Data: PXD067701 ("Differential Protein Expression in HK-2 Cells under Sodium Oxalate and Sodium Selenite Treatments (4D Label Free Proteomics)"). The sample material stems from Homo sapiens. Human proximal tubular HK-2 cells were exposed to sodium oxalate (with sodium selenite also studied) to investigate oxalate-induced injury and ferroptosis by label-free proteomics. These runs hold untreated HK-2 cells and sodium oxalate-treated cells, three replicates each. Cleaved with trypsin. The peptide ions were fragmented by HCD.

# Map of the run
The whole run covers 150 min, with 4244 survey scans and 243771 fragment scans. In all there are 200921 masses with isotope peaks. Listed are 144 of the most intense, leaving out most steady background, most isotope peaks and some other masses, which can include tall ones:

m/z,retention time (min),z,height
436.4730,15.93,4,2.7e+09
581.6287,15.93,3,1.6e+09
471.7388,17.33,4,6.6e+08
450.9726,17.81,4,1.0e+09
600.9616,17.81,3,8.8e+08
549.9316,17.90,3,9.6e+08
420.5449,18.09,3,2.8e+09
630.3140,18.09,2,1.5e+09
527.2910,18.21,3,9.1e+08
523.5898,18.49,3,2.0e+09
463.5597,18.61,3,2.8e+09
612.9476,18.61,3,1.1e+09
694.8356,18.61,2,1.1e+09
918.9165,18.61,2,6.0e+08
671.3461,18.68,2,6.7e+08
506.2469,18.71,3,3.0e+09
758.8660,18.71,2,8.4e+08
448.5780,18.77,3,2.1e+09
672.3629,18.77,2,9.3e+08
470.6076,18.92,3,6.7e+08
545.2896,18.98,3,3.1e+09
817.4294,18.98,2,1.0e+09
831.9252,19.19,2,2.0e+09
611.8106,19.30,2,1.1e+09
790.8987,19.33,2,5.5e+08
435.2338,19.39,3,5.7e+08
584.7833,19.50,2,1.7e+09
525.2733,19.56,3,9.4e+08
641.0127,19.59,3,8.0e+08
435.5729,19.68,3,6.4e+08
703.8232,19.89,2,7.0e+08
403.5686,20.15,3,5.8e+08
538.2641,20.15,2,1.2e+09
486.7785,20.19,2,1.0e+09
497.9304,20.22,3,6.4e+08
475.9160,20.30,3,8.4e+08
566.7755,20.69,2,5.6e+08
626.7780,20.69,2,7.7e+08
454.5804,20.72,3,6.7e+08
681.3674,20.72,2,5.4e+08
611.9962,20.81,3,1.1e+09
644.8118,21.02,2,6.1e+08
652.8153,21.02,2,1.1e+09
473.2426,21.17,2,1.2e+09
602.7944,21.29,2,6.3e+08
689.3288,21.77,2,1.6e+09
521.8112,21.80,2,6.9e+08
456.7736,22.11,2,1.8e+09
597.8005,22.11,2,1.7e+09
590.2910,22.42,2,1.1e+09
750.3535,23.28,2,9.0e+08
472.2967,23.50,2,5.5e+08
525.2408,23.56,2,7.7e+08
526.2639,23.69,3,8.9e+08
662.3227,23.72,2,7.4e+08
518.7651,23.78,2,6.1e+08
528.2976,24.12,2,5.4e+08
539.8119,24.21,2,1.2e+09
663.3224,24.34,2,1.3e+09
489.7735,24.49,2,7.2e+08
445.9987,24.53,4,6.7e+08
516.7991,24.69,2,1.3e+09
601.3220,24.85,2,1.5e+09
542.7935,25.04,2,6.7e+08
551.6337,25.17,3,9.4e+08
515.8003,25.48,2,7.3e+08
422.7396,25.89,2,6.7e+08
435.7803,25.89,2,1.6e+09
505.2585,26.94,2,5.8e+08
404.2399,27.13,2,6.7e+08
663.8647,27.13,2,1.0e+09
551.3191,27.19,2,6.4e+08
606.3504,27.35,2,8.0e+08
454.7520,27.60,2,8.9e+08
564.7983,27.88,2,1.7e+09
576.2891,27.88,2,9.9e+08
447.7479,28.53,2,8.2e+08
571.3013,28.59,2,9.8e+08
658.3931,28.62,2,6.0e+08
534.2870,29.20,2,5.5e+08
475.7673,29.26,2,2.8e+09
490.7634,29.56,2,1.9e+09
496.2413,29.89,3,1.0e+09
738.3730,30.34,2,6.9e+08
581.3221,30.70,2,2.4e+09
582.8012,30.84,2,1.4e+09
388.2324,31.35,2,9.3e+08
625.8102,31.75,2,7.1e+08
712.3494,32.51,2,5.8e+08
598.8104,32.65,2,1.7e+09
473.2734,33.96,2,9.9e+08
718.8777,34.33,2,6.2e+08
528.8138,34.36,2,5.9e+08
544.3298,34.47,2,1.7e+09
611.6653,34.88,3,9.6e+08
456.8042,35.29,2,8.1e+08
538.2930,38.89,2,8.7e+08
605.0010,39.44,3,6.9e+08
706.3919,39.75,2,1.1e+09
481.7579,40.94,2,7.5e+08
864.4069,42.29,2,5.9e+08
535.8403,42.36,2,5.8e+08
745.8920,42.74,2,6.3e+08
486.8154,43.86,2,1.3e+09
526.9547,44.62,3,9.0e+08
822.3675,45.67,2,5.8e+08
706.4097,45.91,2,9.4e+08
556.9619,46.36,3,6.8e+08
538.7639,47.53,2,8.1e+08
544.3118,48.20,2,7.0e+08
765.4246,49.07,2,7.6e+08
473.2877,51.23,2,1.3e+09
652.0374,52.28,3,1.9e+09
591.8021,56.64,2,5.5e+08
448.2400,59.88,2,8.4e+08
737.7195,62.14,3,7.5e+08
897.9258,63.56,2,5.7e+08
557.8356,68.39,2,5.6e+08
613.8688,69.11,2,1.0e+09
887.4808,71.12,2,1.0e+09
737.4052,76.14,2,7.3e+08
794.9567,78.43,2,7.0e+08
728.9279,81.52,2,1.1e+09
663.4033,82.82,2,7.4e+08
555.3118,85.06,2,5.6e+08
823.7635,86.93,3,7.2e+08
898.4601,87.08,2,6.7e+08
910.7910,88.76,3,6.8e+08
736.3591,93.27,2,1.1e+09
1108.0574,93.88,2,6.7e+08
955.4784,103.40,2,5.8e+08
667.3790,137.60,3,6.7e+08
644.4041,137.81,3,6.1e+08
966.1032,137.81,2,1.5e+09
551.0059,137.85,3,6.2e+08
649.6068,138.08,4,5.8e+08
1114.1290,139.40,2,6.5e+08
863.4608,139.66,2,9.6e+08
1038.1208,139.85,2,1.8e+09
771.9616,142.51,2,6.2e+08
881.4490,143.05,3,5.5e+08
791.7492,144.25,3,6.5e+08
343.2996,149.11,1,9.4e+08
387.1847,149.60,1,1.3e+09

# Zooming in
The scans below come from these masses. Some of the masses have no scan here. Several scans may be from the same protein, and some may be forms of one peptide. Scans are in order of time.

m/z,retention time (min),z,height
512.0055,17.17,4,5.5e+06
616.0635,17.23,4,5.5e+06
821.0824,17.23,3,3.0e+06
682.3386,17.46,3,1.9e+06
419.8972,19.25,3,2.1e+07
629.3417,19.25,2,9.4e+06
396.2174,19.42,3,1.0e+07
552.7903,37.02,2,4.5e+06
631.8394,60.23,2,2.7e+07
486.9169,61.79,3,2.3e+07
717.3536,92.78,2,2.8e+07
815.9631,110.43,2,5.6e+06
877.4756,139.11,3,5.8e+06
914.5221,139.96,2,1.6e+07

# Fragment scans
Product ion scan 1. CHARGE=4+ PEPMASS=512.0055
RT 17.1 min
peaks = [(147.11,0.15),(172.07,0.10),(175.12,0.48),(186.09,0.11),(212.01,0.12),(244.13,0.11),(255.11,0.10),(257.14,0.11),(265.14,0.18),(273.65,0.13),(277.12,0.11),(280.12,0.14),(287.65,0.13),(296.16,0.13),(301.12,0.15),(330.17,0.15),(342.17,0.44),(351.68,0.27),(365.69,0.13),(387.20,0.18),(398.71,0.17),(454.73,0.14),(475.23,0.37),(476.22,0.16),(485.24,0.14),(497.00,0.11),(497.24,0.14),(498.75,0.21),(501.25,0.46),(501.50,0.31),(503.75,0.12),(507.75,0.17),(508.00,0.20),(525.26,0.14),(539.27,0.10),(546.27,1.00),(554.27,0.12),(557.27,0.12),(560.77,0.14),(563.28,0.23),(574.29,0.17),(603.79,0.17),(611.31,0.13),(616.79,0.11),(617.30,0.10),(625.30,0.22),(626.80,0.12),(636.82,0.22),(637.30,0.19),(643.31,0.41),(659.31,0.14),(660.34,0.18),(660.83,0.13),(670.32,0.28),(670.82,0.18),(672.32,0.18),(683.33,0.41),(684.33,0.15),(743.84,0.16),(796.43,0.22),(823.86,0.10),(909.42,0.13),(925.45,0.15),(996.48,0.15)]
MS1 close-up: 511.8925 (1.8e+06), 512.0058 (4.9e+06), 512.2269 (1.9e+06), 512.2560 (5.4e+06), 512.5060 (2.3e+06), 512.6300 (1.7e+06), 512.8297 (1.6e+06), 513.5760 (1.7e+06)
Best candidate: HQK[Carbamyl]HQAFEAELHANADR 75%; or [Carbamyl]-HQKHQAFEAELHANADR 10%; or another sequence or form 15%
The fragments leave the site open.
Ions assigned for the first candidate: 546.27: y5 | 175.12: y1 | 342.17: y6 2+ | 683.33: y6 | 475.23: y4 | 351.68: b5 2+ | 563.28: y10 2+ | 625.30: b10 2+ | 636.82: y11 2+ | 796.43: y7 | 498.75: y9 2+ | 508.00: parent-NH3 4+ iso1 | 387.20: b6 2+ | 672.32: y12 2+ | 398.71: y7 2+ | 574.29: b4 | 507.75: parent-NH3 4+ | 476.22: QAFE internal | 996.48: y9 | 301.12: NAD internal | 684.33: b5-H2O | 925.45: y8 | 525.26: b8 2+ | 560.77: b9 2+ | 287.65: b4 2+ | 554.27: y10-H2O 2+ | 557.27: b4-NH3 | 186.09: AN internal | 277.12: FE internal | 616.79: b10-NH3 2+

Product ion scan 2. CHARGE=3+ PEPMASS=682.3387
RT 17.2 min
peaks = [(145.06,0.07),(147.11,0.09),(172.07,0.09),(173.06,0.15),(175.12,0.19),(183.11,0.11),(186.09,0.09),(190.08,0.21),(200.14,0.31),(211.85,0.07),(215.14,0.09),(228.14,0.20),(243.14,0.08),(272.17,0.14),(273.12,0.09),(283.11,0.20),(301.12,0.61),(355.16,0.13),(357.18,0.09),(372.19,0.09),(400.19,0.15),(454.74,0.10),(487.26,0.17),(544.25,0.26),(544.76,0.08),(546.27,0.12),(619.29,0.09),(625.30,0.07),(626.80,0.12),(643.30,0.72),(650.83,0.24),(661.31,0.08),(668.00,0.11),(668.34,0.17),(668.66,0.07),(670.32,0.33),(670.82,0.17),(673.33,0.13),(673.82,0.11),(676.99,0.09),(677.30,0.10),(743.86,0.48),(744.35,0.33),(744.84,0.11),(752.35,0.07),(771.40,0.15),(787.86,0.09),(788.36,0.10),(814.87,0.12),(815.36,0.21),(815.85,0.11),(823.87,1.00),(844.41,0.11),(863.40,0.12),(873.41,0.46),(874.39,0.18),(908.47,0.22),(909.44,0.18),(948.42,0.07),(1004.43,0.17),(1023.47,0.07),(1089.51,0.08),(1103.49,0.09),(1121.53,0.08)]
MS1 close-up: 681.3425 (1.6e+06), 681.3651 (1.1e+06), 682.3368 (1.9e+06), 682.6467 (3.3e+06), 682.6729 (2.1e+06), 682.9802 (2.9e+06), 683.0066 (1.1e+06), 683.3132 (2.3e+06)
Best candidate: unidentified

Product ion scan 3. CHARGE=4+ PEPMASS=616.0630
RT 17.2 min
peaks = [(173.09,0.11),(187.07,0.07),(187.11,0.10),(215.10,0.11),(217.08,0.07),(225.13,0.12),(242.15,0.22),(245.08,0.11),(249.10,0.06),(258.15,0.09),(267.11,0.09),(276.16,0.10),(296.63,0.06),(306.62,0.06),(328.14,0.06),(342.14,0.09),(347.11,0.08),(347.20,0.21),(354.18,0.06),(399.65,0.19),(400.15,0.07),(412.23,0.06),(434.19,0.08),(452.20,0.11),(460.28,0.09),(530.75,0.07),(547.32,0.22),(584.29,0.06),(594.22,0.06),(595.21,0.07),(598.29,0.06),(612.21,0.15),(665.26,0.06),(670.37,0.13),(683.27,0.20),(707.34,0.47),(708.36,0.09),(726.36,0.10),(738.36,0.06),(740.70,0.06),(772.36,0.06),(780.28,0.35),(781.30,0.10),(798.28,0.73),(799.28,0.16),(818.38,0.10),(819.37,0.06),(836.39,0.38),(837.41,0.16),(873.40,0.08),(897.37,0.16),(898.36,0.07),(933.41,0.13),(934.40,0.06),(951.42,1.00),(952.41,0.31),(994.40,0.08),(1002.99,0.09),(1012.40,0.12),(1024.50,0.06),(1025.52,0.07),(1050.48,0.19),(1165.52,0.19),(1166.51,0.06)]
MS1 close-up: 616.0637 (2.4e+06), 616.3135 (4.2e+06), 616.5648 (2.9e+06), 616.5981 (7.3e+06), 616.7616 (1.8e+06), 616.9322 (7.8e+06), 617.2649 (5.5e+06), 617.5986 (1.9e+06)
Best candidate: LQTASDESYKDPTNIQSK[Carbamyl]HQK 35%; or another sequence or form 65%
Ions assigned: 242.15: b2 | 670.37: y5 | 225.13: b2-NH3 | 258.15: y2-NH3 | 1025.52: b18 2+ | 772.36: b20 3+ | 412.23: y3 | 1024.50: y17 2+ | 598.29: b6-H2O | 740.70: y19 3+

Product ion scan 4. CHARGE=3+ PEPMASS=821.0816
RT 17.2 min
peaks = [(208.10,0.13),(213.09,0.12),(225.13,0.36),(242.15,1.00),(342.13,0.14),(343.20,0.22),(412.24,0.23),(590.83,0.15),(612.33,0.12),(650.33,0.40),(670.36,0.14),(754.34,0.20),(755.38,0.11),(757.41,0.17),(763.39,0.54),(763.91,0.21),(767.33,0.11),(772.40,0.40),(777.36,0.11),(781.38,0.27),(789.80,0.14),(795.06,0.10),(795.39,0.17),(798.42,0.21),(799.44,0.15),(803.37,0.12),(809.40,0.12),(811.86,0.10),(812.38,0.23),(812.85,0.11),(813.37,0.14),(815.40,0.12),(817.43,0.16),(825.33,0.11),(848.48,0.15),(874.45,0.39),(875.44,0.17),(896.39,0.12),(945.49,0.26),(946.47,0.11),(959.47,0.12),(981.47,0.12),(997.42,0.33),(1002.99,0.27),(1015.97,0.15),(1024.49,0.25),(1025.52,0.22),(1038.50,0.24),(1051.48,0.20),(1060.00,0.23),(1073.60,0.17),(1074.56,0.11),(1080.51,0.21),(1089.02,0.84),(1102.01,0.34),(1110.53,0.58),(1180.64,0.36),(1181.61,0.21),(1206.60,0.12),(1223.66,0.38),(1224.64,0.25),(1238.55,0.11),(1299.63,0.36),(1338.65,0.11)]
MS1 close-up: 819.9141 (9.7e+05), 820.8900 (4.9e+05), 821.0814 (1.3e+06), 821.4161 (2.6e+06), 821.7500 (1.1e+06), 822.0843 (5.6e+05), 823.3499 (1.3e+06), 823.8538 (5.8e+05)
Best candidate: LQTASDESYKDPTNIQSK[Carbamyl]HQK 40%; or another sequence or form 60%
Ions assigned: 242.15: b2 | 1110.53: y19 2+ | 1223.66: y10 | 225.13: b2-NH3 | 1102.01: y19-NH3 2+ | 781.38: y6-NH3 | 1024.49: y17 2+ | 1060.00: y18 2+ | 412.24: y3 | 343.20: b3 | 798.42: y6 | 1051.48: y18-NH3 2+ | 1015.97: y17-NH3 2+ | 670.36: y5 | 612.33: y10 2+ | 1206.60: y10-NH3 | 815.40: parent-NH3 3+ | 1338.65: y11 | 1238.55: b11 | 767.33: b14-NH3 2+

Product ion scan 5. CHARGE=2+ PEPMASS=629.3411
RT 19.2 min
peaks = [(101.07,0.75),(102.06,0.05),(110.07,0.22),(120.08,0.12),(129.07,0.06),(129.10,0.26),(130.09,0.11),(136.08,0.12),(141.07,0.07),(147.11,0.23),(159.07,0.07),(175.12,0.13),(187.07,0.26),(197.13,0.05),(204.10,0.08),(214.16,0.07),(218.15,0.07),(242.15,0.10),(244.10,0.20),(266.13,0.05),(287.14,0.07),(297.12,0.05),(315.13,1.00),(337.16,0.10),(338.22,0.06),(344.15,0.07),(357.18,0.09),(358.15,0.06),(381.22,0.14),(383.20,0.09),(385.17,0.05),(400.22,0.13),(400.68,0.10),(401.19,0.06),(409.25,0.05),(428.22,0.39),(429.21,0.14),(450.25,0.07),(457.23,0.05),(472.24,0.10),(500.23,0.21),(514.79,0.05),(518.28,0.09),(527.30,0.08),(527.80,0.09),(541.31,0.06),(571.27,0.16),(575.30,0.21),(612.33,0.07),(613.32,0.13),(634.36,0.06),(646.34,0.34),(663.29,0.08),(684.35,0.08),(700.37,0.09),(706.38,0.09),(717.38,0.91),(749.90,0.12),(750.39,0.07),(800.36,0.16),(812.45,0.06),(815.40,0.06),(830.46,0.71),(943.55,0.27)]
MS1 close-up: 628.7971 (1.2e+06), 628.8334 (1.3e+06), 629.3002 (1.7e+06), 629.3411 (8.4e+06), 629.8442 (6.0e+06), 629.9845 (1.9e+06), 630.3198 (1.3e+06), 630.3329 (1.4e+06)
Best candidate: ADQLIAAGHYAK 99%
Ions assigned: 315.13: b3 | 717.38: y7 | 101.07: imm(Q) | 830.46: y8 | 428.22: b4 | 646.34: y6 | 943.55: y9 | 129.10: y1-H2O | 187.07: b2 | 147.11: y1 | 110.07: imm(H) | 575.30: y5 | 244.10: DQ internal | 381.22: y3 | 400.22: a4 | 136.08: imm(Y) | 130.09: y1-NH3 | 337.16: AAGH internal | 242.15: QL internal | 527.80: y10-NH3 2+ | 518.28: y4 | 357.18: DQL internal | 214.16: QL-CO internal | 218.15: y2 | 287.14: a3 | 541.31: b5 | 297.12: b3-H2O | 266.13: AGH internal

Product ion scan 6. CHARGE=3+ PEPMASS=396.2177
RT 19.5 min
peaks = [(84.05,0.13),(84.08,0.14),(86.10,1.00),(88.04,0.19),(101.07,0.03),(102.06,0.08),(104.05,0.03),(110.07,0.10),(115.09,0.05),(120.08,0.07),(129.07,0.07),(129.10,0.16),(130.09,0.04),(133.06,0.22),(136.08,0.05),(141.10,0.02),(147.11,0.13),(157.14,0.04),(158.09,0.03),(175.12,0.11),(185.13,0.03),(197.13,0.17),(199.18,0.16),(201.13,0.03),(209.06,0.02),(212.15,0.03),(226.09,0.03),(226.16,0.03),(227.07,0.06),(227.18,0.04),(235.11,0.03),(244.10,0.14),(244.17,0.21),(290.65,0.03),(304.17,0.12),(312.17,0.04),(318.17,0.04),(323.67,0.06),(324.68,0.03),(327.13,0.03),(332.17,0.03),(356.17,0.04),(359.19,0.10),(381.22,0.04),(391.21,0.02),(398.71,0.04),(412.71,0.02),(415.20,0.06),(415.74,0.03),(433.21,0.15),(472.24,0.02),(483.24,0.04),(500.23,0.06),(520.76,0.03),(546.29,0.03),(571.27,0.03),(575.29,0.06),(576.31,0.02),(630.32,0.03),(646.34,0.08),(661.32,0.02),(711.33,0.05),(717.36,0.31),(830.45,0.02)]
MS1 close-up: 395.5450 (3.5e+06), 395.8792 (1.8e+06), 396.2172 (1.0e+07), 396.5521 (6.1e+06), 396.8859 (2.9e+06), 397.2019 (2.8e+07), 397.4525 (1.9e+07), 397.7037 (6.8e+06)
Compared with scan 5, the neutral mass is about 71.04 Da lighter. Recurring here: that scan's y1, y3, y5, y6, y7 and y8. Moved by the same mass: scan 5's b3 to 244.10 (b2 here).
Best candidate: DQLIAAGHYAK 99%
Ions assigned: 86.10: imm(L/I) | 717.36: y7 | 88.04: a1 | 129.10: y1-H2O | 244.10: b2 | 84.08: imm(K-NH3) | 84.05: imm(Q-NH3) | 147.11: y1 | 359.19: y7 2+ | 110.07: imm(H) | 646.34: y6 | 575.29: y5 | 227.07: b2-NH3 | 323.67: y6 2+ | 136.08: imm(Y) | 130.09: y1-NH3 | 157.14: IA-CO internal | 381.22: y3 | 185.13: IA internal | 226.09: b2-H2O | 415.74: y8 2+ | 201.13: y2-NH3 | 520.76: b10 2+ | 101.07: imm(Q) | 830.45: y8

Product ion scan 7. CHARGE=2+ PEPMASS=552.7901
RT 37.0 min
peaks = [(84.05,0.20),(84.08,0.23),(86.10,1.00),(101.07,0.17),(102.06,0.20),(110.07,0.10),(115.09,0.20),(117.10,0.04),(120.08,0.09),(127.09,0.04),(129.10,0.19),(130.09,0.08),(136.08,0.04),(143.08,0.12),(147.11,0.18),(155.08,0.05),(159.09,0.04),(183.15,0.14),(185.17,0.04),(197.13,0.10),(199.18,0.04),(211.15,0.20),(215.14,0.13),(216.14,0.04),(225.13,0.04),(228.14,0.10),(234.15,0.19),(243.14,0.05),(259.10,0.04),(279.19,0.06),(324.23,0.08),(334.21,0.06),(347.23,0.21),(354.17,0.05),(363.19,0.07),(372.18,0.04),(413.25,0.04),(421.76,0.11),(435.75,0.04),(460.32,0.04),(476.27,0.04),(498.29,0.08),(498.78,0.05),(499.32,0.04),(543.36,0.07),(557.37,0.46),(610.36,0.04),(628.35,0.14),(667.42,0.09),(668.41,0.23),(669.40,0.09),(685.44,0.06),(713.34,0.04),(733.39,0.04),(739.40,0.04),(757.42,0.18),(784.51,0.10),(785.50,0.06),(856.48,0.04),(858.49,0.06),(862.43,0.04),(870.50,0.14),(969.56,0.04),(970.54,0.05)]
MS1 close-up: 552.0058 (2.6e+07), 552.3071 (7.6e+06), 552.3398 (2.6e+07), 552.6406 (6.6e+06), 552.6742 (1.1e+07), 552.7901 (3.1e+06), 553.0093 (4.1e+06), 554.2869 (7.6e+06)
Best candidate: EIEAWISEK 60%; or another sequence or form 40%
Ions assigned: 86.10: imm(L/I) | 84.08: imm(K-NH3) | 102.06: a1 | 84.05: imm(E-H2O) | 129.10: y1-H2O | 147.11: y1 | 215.14: a2 | 130.09: y1-NH3 | 363.19: y3 | 354.17: b3-H2O | 243.14: b2 | 733.39: y6 | 372.18: b3 | 225.13: b2-H2O | 862.43: y7 | 159.09: imm(W) | 476.27: y4

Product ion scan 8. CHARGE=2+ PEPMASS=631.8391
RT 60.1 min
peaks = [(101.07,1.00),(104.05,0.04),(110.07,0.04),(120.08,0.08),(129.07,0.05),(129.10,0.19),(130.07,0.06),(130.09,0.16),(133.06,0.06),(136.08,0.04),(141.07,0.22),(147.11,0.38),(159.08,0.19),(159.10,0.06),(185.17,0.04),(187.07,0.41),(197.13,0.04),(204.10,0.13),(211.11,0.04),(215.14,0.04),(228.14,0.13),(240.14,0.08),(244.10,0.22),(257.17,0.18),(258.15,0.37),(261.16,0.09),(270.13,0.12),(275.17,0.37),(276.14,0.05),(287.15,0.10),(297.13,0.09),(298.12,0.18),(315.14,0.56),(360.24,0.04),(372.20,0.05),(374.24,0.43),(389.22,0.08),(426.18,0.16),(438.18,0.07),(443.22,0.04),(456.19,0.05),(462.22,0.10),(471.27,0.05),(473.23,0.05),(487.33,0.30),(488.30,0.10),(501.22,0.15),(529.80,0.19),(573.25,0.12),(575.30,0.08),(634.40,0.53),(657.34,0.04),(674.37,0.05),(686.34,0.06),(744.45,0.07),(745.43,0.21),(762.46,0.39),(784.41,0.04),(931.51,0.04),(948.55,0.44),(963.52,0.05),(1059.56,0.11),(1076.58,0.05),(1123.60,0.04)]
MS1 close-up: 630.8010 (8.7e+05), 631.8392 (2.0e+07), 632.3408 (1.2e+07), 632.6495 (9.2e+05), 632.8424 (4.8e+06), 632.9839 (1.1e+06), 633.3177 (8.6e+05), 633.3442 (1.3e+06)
Best candidate: ADQWQFLVQK 99%
Ions assigned: 101.07: imm(Q) | 315.14: b3 | 634.40: y5 | 948.55: y7 | 374.24: y3 | 187.07: b2 | 762.46: y6 | 147.11: y1 | 258.15: y2-NH3 | 275.17: y2 | 487.33: y4 | 244.10: DQ internal | 745.43: y6-NH3 | 159.08: a2 | 129.10: y1-H2O | 257.17: y2-H2O | 130.09: y1-NH3 | 501.22: b4 | 228.14: VQ internal | 1059.56: y8-NH3 | 462.22: WQF internal | 261.16: FL internal | 297.13: b3-H2O | 389.22: QFL internal | 120.08: imm(F) | 276.14: QF internal | 931.51: y7-NH3

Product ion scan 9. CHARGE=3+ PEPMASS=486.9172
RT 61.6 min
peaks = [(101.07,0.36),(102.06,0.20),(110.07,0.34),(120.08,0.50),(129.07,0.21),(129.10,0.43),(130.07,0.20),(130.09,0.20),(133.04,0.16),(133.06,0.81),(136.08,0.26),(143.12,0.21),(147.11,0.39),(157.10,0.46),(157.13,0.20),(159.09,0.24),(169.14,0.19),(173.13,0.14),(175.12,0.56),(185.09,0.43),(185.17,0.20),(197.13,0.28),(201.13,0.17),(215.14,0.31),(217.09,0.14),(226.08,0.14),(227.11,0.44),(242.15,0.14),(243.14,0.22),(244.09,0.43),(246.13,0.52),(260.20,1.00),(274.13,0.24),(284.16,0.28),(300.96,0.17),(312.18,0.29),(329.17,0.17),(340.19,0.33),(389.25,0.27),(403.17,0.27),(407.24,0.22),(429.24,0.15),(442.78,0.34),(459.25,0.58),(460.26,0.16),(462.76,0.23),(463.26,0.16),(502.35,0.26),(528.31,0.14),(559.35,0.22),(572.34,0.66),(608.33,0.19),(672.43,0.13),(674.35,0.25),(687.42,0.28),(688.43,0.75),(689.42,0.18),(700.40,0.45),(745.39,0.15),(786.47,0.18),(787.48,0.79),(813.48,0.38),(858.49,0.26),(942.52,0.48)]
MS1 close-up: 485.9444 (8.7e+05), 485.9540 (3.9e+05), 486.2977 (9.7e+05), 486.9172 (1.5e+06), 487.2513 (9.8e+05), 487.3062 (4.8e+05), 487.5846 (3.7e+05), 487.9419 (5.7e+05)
Best candidate: DQC[Carbamidomethyl]LELQLFHR 99%
Ions assigned: 572.34: y4 | 459.25: y3 | 175.12: y1 | 120.08: imm(F) | 942.52: y7 | 700.40: y5 | 244.09: b2 | 813.48: y6 | 101.07: imm(Q) | 110.07: imm(H) | 312.18: y2 | 462.76: y7-H2O 2+ | 407.24: y6 2+ | 102.06: imm(E) | 608.33: y9 2+ | 133.04: imm(C(cam)) | 463.26: y7-NH3 2+ | 528.31: y8 2+ | 226.08: b2-H2O

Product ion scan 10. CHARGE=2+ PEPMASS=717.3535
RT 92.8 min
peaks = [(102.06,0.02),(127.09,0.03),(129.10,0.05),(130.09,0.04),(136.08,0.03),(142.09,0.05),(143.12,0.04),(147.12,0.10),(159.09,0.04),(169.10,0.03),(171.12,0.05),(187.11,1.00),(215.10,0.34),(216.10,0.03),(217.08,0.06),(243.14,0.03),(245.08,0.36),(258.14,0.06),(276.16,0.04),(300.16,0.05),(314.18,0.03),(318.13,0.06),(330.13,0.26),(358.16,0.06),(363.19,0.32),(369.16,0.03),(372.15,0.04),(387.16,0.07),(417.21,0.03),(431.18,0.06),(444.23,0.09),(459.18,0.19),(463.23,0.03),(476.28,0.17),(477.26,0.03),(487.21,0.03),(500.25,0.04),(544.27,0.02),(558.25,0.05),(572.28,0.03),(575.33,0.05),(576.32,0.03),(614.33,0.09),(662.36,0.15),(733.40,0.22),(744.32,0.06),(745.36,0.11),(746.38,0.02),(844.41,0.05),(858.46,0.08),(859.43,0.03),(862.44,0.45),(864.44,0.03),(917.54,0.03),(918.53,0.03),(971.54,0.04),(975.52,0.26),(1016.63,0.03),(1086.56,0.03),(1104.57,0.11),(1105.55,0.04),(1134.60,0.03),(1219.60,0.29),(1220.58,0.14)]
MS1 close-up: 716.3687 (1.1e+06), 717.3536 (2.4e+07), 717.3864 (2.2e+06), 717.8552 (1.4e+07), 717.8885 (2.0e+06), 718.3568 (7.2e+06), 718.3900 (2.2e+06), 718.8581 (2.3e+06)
Best candidate: DVDEIEAWISEK 99%
Ions assigned: 187.11: a2 | 862.44: y7 | 245.08: DE internal | 215.10: b2 | 363.19: y3 | 1219.60: y10 | 330.13: b3 | 975.52: y8 | 733.40: y6 | 459.18: b4 | 476.28: y4 | 662.36: y5 | 1104.57: y9 | 147.12: y1 | 217.08: SE internal | 358.16: DEI internal | 431.18: a4 | 844.41: y7-H2O | 129.10: y1-H2O | 159.09: imm(W) | 500.25: IEAW internal | 130.09: y1-NH3 | 276.16: y2 | 314.18: IEA internal | 487.21: DEIE internal | 243.14: EI internal | 1086.56: y9-H2O | 544.27: y9-NH3 2+ | 102.06: imm(E)

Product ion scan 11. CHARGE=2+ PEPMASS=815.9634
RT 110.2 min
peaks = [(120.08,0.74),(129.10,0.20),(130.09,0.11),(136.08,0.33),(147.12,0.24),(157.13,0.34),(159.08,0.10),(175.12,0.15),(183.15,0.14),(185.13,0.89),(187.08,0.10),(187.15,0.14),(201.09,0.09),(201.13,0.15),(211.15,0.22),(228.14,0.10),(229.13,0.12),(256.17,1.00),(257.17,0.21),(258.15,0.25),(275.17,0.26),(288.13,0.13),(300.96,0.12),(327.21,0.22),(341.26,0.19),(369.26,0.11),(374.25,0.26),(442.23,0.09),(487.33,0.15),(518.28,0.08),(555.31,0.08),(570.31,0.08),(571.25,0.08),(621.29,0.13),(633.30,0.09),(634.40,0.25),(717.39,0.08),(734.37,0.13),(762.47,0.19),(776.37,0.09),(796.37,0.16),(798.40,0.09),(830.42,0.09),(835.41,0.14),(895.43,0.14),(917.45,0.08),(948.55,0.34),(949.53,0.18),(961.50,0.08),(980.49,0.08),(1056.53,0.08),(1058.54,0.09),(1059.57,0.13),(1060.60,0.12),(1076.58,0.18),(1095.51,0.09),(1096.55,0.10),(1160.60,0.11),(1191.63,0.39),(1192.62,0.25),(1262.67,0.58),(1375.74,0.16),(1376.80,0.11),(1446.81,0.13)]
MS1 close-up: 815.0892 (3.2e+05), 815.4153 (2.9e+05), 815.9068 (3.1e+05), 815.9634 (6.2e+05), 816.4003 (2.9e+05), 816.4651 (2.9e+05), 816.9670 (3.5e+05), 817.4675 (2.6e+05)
Compared with scan 8, this peptide measures about 368.25 Da heavier. Shared peaks include scan 8's y1, y2, y3, y4, y5, y6 and y7. Moved by the same mass: that scan's b2 to 555.31 (b6 here).
Best candidate: LAALADQWQFLVQK 99%
Ions assigned: 256.17: b3 | 185.13: b2 | 120.08: imm(F) | 1262.67: y10 | 1191.63: y9 | 157.13: a2 | 948.55: y7 | 374.25: y3 | 275.17: y2 | 634.40: y5 | 258.15: y2-NH3 | 147.12: y1 | 327.21: AALA internal | 129.10: y1-H2O | 341.26: a4 | 762.47: y6 | 1076.58: y8 | 1375.74: y11 | 487.33: y4 | 1446.81: y12 | 1059.57: y8-NH3 | 130.09: y1-NH3 | 369.26: b4 | 228.14: VQ internal | 187.08: AD internal | 159.08: AD-CO internal | 555.31: b6 | 980.49: b9-NH3

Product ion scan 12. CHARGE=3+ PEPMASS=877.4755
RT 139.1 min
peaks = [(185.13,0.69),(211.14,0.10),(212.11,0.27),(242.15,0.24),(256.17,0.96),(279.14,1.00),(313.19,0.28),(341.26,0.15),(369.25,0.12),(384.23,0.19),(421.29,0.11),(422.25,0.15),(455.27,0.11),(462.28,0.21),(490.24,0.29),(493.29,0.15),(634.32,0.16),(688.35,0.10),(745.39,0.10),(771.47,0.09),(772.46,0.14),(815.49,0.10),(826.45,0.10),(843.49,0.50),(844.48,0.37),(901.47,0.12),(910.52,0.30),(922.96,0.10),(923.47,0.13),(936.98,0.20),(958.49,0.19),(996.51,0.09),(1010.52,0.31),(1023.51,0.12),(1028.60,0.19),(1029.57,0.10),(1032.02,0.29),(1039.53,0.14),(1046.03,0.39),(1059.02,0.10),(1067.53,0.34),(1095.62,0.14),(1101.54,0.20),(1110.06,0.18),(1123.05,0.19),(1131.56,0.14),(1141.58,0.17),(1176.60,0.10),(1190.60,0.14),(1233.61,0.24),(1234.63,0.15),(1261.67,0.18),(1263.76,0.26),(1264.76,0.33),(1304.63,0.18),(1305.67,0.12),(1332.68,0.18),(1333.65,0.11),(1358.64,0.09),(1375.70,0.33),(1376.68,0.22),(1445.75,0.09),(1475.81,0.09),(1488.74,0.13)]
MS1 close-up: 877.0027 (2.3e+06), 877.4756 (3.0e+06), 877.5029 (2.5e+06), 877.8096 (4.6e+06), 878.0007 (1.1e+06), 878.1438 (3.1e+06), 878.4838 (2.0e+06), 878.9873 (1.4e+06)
Best candidate: no reliable match

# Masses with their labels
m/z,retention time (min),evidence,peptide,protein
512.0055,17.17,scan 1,HQK[Carbamyl]HQAFEAELHANADR (site uncertain),SPTAN1
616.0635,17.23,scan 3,LQTASDESYKDPTNIQSK[Carbamyl]HQK (only a guess),"SPTAN1, if the peptide is right"
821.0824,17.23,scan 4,LQTASDESYKDPTNIQSK[Carbamyl]HQK (only a guess),"SPTAN1, if the peptide is right"
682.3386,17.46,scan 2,unlabelled,-
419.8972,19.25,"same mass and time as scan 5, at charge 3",ADQLIAAGHYAK,SPTAN1
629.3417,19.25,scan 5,ADQLIAAGHYAK,SPTAN1
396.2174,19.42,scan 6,DQLIAAGHYAK,SPTAN1
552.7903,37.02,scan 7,EIEAWISEK (uncertain),"SPTAN1, if the peptide is right"
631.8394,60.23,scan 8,ADQWQFLVQK,SPTAN1
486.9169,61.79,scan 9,DQC[Carbamidomethyl]LELQLFHR,SPTAN1
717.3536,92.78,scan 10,DVDEIEAWISEK,SPTAN1
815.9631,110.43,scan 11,LAALADQWQFLVQK,SPTAN1
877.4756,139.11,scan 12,unlabelled,-
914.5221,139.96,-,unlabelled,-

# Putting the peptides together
- Scans 1, 5, 6, 8, 9, 10 and 11: 7 peptides of Spectrin alpha chain, non-erythrocytic 1 (SPTAN1, Q13813). These scans cover residues 1442-1452, 1508-1519, 1559-1570, 1589-1605 and 1633-1646 of its 2472 residues. Scans 3, 4 and 7 may belong here too.